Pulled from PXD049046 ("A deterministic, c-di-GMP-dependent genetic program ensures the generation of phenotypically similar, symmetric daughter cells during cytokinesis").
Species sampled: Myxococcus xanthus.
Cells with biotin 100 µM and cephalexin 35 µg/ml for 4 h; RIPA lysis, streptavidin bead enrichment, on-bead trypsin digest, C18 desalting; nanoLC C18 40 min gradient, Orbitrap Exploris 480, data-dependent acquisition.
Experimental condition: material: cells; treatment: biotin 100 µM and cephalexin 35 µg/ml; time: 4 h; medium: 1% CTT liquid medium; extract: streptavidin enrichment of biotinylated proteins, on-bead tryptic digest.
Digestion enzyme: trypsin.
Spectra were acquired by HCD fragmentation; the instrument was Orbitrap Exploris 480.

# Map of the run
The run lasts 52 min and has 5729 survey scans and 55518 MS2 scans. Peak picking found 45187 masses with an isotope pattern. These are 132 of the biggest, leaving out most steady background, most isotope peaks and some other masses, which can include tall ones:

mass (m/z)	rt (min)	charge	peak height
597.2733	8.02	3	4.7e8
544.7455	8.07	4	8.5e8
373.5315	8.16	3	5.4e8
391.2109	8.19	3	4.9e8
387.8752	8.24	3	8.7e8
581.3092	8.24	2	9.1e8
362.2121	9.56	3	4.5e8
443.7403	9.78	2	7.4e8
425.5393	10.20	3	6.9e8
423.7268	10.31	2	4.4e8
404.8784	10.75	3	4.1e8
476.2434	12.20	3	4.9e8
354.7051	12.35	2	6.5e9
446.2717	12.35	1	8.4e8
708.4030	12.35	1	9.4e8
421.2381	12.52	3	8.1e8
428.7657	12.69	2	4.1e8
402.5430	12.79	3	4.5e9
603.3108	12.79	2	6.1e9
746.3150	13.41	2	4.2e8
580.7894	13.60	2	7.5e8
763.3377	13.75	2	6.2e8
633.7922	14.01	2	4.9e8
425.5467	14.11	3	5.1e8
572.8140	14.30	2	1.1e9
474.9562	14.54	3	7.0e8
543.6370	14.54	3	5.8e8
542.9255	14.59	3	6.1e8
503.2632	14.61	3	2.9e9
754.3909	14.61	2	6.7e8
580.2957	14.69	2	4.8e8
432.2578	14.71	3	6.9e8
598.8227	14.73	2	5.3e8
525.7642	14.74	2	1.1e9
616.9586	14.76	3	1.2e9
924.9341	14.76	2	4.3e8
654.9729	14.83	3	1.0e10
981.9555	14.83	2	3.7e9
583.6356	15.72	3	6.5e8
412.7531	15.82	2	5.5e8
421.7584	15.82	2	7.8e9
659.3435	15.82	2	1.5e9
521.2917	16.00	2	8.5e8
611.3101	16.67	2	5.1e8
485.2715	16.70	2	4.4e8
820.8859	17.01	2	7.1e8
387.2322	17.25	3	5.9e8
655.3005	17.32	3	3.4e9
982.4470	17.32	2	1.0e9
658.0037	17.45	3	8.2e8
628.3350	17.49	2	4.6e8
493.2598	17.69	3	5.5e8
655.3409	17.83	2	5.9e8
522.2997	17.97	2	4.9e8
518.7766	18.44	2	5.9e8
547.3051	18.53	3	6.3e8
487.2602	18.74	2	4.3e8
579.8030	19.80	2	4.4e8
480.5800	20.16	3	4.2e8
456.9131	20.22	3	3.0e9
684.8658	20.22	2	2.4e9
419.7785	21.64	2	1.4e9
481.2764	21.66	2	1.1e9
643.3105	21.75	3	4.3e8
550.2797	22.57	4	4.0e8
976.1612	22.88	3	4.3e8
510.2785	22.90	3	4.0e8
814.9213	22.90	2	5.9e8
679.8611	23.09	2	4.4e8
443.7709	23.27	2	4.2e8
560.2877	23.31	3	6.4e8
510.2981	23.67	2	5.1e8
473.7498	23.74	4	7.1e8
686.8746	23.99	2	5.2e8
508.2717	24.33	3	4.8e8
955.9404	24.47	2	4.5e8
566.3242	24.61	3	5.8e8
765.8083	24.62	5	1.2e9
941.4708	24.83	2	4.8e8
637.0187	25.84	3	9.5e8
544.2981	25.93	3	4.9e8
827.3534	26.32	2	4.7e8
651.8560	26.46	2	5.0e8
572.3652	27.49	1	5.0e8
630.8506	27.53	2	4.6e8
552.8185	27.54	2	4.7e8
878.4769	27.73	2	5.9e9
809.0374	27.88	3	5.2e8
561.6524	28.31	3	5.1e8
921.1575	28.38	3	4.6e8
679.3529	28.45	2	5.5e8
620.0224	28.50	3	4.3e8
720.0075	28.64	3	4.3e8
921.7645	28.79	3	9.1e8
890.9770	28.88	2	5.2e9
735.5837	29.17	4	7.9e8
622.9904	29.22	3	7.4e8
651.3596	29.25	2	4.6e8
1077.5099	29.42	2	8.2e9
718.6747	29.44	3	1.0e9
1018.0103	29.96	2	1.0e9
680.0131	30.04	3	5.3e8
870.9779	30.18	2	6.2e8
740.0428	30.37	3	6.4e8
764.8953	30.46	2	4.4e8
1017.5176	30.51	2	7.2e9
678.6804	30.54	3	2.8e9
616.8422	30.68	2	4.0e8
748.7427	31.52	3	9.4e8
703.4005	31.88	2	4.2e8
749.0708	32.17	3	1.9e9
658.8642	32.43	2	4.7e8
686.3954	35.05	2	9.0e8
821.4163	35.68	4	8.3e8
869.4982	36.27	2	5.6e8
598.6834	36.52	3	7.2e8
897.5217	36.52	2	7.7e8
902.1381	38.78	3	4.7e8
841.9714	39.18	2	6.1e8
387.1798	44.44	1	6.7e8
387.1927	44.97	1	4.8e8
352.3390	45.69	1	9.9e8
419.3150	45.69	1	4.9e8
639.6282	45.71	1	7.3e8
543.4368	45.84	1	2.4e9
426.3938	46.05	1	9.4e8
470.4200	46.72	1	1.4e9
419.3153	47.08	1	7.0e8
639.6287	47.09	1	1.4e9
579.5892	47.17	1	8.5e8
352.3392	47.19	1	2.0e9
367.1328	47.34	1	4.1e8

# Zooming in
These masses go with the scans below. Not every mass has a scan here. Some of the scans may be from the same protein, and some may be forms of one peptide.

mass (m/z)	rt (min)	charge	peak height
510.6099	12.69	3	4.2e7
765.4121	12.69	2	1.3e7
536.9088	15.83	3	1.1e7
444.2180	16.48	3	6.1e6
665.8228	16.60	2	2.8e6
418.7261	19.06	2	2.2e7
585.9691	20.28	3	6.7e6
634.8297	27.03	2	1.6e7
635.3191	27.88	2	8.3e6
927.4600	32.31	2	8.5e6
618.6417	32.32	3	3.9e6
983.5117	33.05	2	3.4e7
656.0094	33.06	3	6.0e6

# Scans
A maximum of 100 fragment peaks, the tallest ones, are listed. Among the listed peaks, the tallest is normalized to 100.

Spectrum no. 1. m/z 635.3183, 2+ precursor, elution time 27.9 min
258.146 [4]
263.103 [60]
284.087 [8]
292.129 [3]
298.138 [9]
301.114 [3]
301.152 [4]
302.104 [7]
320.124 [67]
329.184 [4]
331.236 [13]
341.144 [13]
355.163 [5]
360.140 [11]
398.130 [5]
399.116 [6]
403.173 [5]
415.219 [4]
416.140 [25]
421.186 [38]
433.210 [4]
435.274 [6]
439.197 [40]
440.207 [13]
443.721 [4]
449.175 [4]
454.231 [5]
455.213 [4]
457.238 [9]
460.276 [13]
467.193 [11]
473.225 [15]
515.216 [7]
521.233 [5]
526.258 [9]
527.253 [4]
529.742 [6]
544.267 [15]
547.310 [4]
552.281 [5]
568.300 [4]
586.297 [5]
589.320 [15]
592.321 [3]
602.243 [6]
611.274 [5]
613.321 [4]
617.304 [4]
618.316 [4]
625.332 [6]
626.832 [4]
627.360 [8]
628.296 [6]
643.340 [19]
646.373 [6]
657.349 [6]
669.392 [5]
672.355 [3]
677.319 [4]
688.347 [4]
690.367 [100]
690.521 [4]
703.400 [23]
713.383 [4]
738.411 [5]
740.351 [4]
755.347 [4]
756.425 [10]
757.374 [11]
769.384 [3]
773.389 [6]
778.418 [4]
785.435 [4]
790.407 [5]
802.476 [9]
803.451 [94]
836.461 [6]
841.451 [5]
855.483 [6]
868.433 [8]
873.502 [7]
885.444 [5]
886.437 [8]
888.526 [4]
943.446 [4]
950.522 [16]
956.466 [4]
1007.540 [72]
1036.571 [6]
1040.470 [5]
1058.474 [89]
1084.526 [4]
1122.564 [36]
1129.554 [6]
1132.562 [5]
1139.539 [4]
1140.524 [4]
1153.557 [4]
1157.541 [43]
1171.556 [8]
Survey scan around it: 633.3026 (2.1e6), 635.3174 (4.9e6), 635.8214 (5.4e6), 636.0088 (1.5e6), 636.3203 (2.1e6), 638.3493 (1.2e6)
Possible identities:
- FN(deam)GFITEELAK (99%)
From: 6,7-dimethyl-8-ribityllumazine synthase (ribH, Q1D349)
Fragment assignments:
- b2, 263.103
- a3, 292.129
- b3, 320.124
- y3, 331.236
- int. TEE, 360.140
- int. N(deam)GFI, 433.210
- a4, 439.197
- y4, 460.276
- b4, 467.193
- int. ITEE, 473.225
- y5, 589.320
- y6-H2O, 672.355
- y6, 690.367
- y7-H2O, 785.435
- y7, 803.451
- y8, 950.522
- y9, 1007.540
- y10, 1122.564

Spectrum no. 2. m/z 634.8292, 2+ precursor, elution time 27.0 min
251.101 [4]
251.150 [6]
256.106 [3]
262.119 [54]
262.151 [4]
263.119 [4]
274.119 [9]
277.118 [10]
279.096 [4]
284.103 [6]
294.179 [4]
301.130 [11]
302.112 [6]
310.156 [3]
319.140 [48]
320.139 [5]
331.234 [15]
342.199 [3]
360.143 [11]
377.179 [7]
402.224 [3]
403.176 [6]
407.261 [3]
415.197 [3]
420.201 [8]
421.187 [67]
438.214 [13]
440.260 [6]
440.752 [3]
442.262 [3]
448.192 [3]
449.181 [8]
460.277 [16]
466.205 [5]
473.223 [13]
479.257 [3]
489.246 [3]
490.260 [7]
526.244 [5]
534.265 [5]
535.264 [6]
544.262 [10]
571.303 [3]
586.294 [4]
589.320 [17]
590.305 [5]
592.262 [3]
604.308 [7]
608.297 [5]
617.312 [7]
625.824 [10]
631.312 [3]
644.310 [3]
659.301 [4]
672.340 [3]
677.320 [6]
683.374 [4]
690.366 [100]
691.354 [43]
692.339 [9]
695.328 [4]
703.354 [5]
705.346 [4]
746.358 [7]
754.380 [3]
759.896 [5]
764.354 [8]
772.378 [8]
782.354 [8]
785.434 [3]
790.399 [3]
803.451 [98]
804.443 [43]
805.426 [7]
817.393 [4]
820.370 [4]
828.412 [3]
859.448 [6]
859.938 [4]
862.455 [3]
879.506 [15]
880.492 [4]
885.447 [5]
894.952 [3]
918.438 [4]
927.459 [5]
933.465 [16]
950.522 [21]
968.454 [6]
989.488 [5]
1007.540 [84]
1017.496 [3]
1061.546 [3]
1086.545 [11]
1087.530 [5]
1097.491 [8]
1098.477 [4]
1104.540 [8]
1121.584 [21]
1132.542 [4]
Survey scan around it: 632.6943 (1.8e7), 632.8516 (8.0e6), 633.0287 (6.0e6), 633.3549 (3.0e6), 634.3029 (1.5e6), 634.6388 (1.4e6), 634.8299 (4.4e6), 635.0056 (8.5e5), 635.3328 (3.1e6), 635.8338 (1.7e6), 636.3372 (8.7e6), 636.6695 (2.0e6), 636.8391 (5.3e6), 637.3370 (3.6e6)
Compared with scan 1, this peptide measures about 0.98 Da lighter. Shared peaks include scan 1's y3, y4, y5, y6, y7, y8 and y9. Moved by the same mass: scan 1's b2 to 262.119, b3 to 319.140, b4 to 466.205, y10 to 1121.584.
Possible identities:
- FNGFITEELAK (99%)
From: 6,7-dimethyl-8-ribityllumazine synthase (ribH, Q1D349)
Fragment assignments:
- b2, 262.119
- b3-H2O, 301.130
- b3-NH3, 302.112
- b3, 319.140
- y3, 331.234
- int. TEE, 360.143
- y7²⁺, 402.224
- a4, 438.214
- y4-H2O, 442.262
- b4-NH3, 449.181
- y4, 460.277
- b4, 466.205
- int. ITEE, 473.223
- y5-H2O, 571.303
- y5, 589.320
- precursor-H2O²⁺, 625.824
- y6, 690.366
- y7-H2O, 785.434
- y7, 803.451
- y8, 950.522
- y9, 1007.540
- b10-H2O, 1104.540
- y10, 1121.584
Further peaks fit a co-eluting peptide: HLLDESSWELSNISDR, 3+, precursor 634.31. Ions: b2 251.150, y3 377.179, y4 490.260, y5 604.308, y8 933.465, b9 1097.491

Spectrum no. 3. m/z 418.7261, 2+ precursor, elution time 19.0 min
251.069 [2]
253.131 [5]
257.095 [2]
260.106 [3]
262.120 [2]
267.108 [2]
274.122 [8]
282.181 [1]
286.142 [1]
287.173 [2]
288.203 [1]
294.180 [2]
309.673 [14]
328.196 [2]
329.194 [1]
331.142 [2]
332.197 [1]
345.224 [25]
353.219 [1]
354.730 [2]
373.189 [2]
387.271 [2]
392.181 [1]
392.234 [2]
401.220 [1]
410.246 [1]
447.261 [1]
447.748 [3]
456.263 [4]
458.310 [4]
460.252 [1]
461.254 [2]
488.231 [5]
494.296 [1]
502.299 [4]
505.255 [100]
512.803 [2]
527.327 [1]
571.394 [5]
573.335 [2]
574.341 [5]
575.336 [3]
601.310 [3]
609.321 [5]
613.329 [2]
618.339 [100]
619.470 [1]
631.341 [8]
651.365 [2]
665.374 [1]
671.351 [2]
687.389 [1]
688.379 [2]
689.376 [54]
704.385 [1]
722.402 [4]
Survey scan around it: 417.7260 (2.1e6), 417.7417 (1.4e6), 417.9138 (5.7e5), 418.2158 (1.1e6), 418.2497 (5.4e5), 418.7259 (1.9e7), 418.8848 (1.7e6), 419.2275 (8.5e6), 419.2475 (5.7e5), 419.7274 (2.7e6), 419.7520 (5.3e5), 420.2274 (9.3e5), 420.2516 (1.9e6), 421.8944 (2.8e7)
Possible identities:
- FAIC(cam)VAR (95%)
From: 6,7-dimethyl-8-ribityllumazine synthase (ribH, Q1D349)
Fragment assignments:
- y4²⁺, 253.131
- int. C(cam)V, 260.106
- int. IC(cam), 274.122
- y5²⁺, 309.673
- y3-NH3, 328.196
- int. C(cam)VA, 331.142
- b3, 332.197
- y3, 345.224
- int. IC(cam)V, 373.189
- y4-NH3, 488.231
- y4, 505.255
- y5-NH3, 601.310
- y5, 618.339
- y6, 689.376

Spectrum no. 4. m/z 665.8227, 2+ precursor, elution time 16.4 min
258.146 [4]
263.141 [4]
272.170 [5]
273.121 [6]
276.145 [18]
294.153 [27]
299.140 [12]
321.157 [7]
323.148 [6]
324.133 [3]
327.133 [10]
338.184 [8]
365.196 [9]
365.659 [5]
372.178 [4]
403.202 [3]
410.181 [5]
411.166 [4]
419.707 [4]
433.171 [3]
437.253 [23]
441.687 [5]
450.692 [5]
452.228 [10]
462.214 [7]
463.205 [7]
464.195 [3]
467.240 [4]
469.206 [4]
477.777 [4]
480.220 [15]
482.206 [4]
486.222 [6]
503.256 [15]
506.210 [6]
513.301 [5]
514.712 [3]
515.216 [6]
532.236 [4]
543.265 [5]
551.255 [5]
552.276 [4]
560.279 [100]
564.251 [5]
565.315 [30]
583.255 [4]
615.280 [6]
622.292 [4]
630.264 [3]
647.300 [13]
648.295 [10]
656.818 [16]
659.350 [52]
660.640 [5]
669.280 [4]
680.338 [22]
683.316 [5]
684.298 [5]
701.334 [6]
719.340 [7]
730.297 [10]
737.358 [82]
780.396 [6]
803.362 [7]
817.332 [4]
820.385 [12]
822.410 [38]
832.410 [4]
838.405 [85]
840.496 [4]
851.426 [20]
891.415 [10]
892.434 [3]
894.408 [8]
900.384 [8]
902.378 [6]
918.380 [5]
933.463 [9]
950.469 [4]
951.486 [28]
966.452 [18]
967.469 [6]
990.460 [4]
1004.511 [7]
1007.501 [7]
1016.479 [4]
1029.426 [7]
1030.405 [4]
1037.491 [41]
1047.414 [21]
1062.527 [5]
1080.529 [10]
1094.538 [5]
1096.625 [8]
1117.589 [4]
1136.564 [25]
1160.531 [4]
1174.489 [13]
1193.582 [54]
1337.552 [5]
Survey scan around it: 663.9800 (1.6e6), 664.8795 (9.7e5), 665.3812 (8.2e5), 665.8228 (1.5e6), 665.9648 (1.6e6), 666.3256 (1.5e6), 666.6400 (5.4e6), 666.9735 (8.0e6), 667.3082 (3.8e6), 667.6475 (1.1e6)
Possible identities:
- HGVADADIDVYR (99%)
From: 6,7-dimethyl-8-ribityllumazine synthase (ribH, Q1D349)
Fragment assignments:
- b3-H2O, 276.145
- b3, 294.153
- y2-NH3, 321.157
- y2, 338.184
- b4, 365.196
- y3, 437.253
- b5-H2O, 462.214
- b5, 480.220
- b6, 551.255
- y4, 552.276
- y10-NH3²⁺, 560.279
- precursor-H2O²⁺, 656.818
- y6, 780.396
- y7, 851.426
- b9, 894.408
- y8, 966.452
- y9, 1037.491
- y10, 1136.564
- y11, 1193.582
Further peaks fit a co-eluting peptide: DEKNQDSTELTGDINYR, 3+, precursor 666.64. Ions: y3 452.228, y5 680.338, b6 730.297, y6 737.358, b7 817.332, y7 838.405, b8 918.380, y8 951.486, y9 1080.529

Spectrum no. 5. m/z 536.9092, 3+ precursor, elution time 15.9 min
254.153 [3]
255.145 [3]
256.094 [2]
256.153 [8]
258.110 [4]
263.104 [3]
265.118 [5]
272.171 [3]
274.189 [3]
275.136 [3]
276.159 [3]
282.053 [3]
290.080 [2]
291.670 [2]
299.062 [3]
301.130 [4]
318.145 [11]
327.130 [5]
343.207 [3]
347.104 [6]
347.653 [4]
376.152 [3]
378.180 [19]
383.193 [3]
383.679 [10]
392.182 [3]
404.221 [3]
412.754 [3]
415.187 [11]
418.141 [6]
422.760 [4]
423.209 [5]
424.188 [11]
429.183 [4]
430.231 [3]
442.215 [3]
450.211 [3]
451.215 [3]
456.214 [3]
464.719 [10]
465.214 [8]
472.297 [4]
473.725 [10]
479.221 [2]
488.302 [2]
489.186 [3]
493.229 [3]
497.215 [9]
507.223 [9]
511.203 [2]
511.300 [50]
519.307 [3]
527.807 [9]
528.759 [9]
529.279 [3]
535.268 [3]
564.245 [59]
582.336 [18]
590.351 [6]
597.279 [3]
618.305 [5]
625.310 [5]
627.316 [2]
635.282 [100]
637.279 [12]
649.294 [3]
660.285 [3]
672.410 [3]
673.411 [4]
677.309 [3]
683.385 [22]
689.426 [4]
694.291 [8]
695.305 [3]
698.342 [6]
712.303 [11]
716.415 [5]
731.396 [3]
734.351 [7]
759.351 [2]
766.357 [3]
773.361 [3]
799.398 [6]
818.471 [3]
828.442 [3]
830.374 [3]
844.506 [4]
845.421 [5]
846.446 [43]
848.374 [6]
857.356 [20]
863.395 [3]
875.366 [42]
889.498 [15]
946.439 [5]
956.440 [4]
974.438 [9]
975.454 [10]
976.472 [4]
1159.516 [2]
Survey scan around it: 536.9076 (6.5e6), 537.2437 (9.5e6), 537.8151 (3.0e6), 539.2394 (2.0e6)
Possible identities:
- GGTPHFDYVAGEC(cam)AK (99%)
From: 6,7-dimethyl-8-ribityllumazine synthase (ribH, Q1D349)
Fragment assignments:
- int. AGE, 258.110
- y6²⁺, 318.145
- int. GEC(cam), 347.104
- b7-H2O²⁺, 347.653
- y3, 378.180
- int. AGEC(cam), 418.141
- b8-H2O²⁺, 429.183
- b5, 450.211
- y12³⁺, 465.214
- int. PHFD, 497.215
- y4, 507.223
- y5, 564.245
- b6, 597.279
- y6, 635.282
- b7-H2O, 694.291
- b7, 712.303
- y7, 734.351
- int. PHFDYV, 759.351
- b8-H2O, 857.356
- b8, 875.366
- a9, 946.439
- b9, 974.438
- y10, 1159.516

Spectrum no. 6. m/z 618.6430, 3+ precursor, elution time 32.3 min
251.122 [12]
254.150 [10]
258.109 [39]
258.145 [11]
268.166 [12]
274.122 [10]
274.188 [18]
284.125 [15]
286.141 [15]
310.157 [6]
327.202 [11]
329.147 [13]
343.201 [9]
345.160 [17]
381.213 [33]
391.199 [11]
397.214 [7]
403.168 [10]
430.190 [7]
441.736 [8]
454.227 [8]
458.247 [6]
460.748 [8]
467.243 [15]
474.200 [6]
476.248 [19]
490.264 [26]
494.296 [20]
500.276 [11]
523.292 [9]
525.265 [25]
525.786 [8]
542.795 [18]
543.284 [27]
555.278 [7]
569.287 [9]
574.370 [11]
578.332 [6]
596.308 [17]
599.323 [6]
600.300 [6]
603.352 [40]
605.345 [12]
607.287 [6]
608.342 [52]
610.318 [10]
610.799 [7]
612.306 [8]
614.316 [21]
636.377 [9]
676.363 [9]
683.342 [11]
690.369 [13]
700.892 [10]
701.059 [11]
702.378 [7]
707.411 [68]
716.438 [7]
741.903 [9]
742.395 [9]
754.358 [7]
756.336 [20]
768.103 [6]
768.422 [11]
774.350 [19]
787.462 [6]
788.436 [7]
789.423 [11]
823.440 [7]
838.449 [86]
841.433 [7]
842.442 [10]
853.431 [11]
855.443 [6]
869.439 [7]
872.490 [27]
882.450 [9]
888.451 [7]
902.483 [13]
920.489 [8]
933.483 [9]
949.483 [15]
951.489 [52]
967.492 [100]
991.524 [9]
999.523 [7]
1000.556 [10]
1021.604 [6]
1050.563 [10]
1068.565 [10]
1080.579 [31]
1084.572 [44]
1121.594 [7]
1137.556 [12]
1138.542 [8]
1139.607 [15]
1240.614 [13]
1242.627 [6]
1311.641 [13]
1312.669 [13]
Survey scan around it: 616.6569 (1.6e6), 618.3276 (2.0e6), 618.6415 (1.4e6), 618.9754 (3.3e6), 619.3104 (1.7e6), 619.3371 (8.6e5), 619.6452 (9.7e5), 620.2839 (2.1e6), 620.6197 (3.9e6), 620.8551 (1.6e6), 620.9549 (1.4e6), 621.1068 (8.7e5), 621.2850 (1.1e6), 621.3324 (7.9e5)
Possible identities:
- GAEATLAC(cam)IEMVNLYAK (99%)
From: 6,7-dimethyl-8-ribityllumazine synthase (ribH, Q1D349)
Fragment assignments:
- b3, 258.109
- int. C(cam)I, 274.122
- int. VNL, 327.202
- b4, 329.147
- int. LAC(cam), 345.160
- y3, 381.213
- int. NLY, 391.199
- int. C(cam)IE, 403.168
- b5, 430.190
- int. LAC(cam)I, 458.247
- int. AC(cam)IE, 474.200
- int. VNLY, 490.264
- y4, 494.296
- b6-H2O, 525.265
- b6, 543.284
- b7-H2O, 596.308
- y5, 608.342
- b7, 614.316
- y6, 707.411
- b8-H2O, 756.336
- b8, 774.350
- y7, 838.449
- y8-H2O, 949.483
- y8, 967.492
- y9, 1080.579
- y10, 1240.614
- y11, 1311.641

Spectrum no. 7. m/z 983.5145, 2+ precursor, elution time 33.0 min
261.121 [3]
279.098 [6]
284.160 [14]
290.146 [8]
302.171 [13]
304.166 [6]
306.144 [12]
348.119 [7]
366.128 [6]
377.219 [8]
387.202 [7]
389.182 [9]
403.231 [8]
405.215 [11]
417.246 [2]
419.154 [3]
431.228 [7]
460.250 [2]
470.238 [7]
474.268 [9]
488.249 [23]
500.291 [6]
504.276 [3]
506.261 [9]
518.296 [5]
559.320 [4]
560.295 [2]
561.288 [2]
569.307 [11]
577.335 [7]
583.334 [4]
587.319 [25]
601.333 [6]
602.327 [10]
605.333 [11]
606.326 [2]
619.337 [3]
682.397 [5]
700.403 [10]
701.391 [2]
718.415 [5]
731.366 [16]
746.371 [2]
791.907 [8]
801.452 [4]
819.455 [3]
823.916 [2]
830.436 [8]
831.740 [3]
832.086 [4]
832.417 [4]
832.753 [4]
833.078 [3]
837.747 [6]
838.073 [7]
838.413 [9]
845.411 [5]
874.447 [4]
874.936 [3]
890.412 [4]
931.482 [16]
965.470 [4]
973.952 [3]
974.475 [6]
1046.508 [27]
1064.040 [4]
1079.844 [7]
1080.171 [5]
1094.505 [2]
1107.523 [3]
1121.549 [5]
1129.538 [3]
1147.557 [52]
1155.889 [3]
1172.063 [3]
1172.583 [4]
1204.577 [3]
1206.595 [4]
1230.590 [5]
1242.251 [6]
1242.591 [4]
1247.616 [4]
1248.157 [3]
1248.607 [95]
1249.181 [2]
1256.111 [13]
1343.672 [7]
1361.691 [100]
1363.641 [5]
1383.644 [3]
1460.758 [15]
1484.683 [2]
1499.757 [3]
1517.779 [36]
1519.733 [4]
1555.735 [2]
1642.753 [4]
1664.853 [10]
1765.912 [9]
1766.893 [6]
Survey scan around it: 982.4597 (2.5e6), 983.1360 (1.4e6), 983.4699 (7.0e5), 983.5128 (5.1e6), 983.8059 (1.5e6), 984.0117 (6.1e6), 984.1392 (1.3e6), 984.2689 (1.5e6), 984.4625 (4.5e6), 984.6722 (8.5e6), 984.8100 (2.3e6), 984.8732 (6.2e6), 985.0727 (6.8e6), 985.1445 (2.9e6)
Possible identities:
- TVTFGVLTTDTVEQAIDR (99%)
From: 6,7-dimethyl-8-ribityllumazine synthase (ribH, Q1D349)
Fragment assignments:
- b3-H2O, 284.160
- y2, 290.146
- b3, 302.171
- int. FGV, 304.166
- int. TFG, 306.144
- y3, 403.231
- int. VTFG, 405.215
- b4-H2O, 431.228
- y4, 474.268
- b5-H2O, 488.249
- b5, 506.261
- a6, 577.335
- b6-H2O, 587.319
- y5, 602.327
- b6, 605.333
- b7-H2O, 700.403
- b7, 718.415
- y6, 731.366
- b8-H2O, 801.452
- b8, 819.455
- y15-H2O²⁺, 823.916
- y7, 830.436
- y16-H2O²⁺, 874.447
- y16-NH3²⁺, 874.936
- y8, 931.482
- y9, 1046.508
- y10-H2O, 1129.538
- y10, 1147.557
- y11-H2O, 1230.590
- y11, 1248.607
- y12-H2O, 1343.672
- y12, 1361.691
- y13, 1460.758
- y14-H2O, 1499.757
- y14, 1517.779
- y15, 1664.853
- y16, 1765.912

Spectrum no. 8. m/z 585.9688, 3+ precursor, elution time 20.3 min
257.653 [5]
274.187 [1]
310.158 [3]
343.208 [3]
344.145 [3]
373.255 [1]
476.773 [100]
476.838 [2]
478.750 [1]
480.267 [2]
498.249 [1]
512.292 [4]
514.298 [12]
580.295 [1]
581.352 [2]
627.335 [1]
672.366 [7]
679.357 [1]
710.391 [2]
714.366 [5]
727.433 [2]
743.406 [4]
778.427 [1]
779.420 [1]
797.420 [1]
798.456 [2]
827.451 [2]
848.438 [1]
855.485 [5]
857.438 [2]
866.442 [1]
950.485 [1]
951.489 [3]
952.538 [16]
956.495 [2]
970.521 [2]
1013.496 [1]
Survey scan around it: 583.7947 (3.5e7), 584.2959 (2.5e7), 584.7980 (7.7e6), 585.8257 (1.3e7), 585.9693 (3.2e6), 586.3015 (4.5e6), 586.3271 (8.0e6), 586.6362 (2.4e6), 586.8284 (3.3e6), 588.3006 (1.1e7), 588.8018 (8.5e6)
Possible identities:
- LIK(bio)ESSEASAPLER (35%)
From: 2-oxoisovalerate dehydrogenase subunit alpha (MXAN_4564, Q1D3P1), if the peptide is right
Fragment assignments:
- y4²⁺, 257.653
- b7-H2O²⁺, 498.249
- y4, 514.298
- precursor-NH3³⁺, 580.295
- b3, 581.352
- y6, 672.366
- b4, 710.391
- y7, 743.406
- b5-H2O, 779.420
- b5, 797.420
- b6-H2O, 866.442
- b7, 1013.496

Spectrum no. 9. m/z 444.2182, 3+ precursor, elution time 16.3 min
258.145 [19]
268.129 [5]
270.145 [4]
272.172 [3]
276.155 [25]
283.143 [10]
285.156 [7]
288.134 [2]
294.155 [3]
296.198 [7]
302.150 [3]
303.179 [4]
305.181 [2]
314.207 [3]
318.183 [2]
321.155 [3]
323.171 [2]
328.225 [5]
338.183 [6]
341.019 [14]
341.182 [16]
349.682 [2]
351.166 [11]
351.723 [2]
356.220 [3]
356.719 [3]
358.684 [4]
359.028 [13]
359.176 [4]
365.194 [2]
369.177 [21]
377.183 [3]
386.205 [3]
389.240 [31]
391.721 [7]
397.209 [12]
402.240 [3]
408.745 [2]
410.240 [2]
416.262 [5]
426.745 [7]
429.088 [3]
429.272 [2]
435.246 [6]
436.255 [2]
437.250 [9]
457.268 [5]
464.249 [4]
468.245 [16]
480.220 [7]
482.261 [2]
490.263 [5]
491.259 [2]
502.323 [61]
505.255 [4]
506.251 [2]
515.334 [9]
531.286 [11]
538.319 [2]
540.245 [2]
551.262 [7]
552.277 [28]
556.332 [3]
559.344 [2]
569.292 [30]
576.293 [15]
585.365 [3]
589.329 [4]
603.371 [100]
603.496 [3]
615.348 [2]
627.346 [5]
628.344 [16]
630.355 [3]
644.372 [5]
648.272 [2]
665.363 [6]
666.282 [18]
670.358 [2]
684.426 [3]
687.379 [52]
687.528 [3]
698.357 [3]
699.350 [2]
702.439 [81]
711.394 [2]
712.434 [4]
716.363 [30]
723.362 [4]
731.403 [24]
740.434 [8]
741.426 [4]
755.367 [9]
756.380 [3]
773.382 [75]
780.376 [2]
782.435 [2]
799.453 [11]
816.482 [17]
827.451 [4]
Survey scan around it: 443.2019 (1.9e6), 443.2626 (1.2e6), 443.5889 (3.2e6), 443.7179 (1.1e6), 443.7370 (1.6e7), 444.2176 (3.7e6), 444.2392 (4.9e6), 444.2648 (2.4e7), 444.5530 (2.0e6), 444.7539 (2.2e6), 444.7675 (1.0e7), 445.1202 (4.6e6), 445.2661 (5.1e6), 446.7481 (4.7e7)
The same neutral mass as scan 4, in a different charge state and at about the same time. The peaks in common include that scan's b3, b4, b5, b6, y2, y3 and y4.
Possible identities:
- HGVADADIDVYR (90%)
From: 6,7-dimethyl-8-ribityllumazine synthase (ribH, Q1D349)
Fragment assignments:
- y4-NH3²⁺, 268.129
- b3, 294.155
- y2-NH3, 321.155
- y2, 338.183
- b4, 365.194
- y3, 437.250
- b5, 480.220
- b6, 551.262
- y4, 552.277
- b7-H2O, 648.272
- y5, 665.363
- b7, 666.282
- y6, 780.376
Further peaks fit a co-eluting peptide: ANVTLLEK, 2+, precursor 444.26. Ions: y2 276.155, b3 285.156, b4 386.205, y3 389.240, y4 502.323, y5 603.371, y6 702.439, y7 816.482

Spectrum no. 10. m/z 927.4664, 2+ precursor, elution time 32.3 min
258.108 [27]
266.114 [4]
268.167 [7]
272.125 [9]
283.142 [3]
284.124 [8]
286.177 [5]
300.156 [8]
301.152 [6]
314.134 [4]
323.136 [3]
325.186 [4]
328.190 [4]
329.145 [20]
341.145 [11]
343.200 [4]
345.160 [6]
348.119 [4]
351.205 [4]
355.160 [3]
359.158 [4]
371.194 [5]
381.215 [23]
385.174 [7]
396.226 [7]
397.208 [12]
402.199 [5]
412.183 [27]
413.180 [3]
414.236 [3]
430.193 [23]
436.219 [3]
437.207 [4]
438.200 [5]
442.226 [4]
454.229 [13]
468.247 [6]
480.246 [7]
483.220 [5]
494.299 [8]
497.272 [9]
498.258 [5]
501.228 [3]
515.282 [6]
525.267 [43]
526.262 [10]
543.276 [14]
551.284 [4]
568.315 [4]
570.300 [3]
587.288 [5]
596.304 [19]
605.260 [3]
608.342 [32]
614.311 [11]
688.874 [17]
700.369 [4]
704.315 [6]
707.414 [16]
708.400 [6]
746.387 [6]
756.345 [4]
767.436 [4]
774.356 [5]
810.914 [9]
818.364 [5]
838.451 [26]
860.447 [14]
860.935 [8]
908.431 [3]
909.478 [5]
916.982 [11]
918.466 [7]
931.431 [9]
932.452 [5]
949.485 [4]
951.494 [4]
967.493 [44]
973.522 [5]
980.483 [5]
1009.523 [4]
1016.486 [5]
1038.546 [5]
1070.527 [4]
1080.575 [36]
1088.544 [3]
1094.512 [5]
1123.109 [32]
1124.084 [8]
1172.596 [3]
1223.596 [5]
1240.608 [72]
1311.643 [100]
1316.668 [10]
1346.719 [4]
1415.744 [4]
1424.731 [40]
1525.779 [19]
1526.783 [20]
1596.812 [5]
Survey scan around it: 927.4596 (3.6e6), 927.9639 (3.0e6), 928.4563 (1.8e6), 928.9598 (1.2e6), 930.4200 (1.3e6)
The same neutral mass as scan 6, at another charge and at about the same time. The peaks in common include that scan's y4, y5, y6, y7, y8, y9, y10 and y11.
Possible identities:
- GAEATLAC(cam)IEMVNLYAK (90%)
From: 6,7-dimethyl-8-ribityllumazine synthase (ribH, Q1D349)
Fragment assignments:
- b3, 258.108
- int. ATL-H2O, 268.167
- int. AEA, 272.125
- int. ATL, 286.177
- a4, 301.152
- b4, 329.145
- int. LAC(cam), 345.160
- y3, 381.215
- a5, 402.199
- b5-H2O, 412.183
- b5, 430.193
- y4, 494.299
- a6, 515.282
- b6-H2O, 525.267
- b6, 543.276
- b7-H2O, 596.304
- y5, 608.342
- b7, 614.311
- y6, 707.414
- b8-H2O, 756.345
- b8, 774.356
- y7, 838.451
- precursor-H2O²⁺, 918.466
- y8-H2O, 949.485
- y8, 967.493
- b10, 1016.486
- y9, 1080.575
- y10-NH3, 1223.596
- y10, 1240.608
- y11, 1311.643
- y12, 1424.731
- y13, 1525.779
- y13+i, 1526.783
- y14, 1596.812

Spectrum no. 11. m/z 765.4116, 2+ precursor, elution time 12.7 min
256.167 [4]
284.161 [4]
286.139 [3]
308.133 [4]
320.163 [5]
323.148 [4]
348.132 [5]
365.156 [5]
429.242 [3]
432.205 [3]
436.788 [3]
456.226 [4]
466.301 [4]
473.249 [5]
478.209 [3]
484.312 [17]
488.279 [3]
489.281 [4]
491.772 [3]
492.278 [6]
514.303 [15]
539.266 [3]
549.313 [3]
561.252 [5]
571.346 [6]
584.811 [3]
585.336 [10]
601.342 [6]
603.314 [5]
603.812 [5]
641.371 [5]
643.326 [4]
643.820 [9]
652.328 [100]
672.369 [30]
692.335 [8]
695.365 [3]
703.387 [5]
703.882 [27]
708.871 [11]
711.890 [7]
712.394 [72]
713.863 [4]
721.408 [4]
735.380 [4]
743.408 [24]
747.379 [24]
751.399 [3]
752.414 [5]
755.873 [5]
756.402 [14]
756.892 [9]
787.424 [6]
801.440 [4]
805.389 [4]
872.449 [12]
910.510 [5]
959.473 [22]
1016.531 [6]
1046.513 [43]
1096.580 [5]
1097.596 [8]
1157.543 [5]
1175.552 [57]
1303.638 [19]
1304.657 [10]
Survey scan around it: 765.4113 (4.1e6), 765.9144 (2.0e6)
Possible identities:
- LIKESSEASAPLER (99%)
From: 2-oxoisovalerate dehydrogenase subunit alpha (MXAN_4564, Q1D3P1)
Fragment assignments:
- b4-H2O, 466.301
- b9²⁺, 473.249
- b4, 484.312
- y4, 514.303
- b5, 571.346
- y5, 585.336
- y12-H2O²⁺, 643.326
- y12-NH3²⁺, 643.820
- y12²⁺, 652.328
- y6, 672.369
- y13²⁺, 708.871
- y7, 743.408
- precursor-H2O²⁺, 756.402
- precursor-NH3²⁺, 756.892
- b7, 787.424
- y8, 872.449
- y9, 959.473
- b10, 1016.531
- y10, 1046.513
- y11-H2O, 1157.543
- y11, 1175.552
- y12, 1303.638

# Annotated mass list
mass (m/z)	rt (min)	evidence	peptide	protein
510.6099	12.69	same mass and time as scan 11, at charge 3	LIKESSEASAPLER	2-oxoisovalerate dehydrogenase subunit alpha (Q1D3P1)
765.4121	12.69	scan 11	LIKESSEASAPLER	2-oxoisovalerate dehydrogenase subunit alpha (Q1D3P1)
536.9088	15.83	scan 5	GGTPHFDYVAGEC(cam)AK	ribH
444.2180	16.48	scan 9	HGVADADIDVYR	ribH
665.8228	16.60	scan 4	HGVADADIDVYR	ribH
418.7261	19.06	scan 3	FAIC(cam)VAR	ribH
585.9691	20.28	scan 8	LIK(bio)ESSEASAPLER (only a guess)	2-oxoisovalerate dehydrogenase subunit alpha (Q1D3P1), if the peptide is right
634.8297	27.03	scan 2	FNGFITEELAK	ribH
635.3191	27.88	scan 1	FN(deam)GFITEELAK	ribH
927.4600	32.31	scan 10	GAEATLAC(cam)IEMVNLYAK	ribH
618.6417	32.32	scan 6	GAEATLAC(cam)IEMVNLYAK	ribH
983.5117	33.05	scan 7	TVTFGVLTTDTVEQAIDR	ribH
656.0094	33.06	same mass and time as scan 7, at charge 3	TVTFGVLTTDTVEQAIDR	ribH

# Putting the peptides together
- Scans 1, 2, 3, 4, 5, 6, 7, 9 and 10: 6 peptides of 6,7-dimethyl-8-ribityllumazine synthase (ribH, Q1D349). These scans cover residues 16-33, 42-53, 85-99, 116-133 and 142-158 of its 167 residues.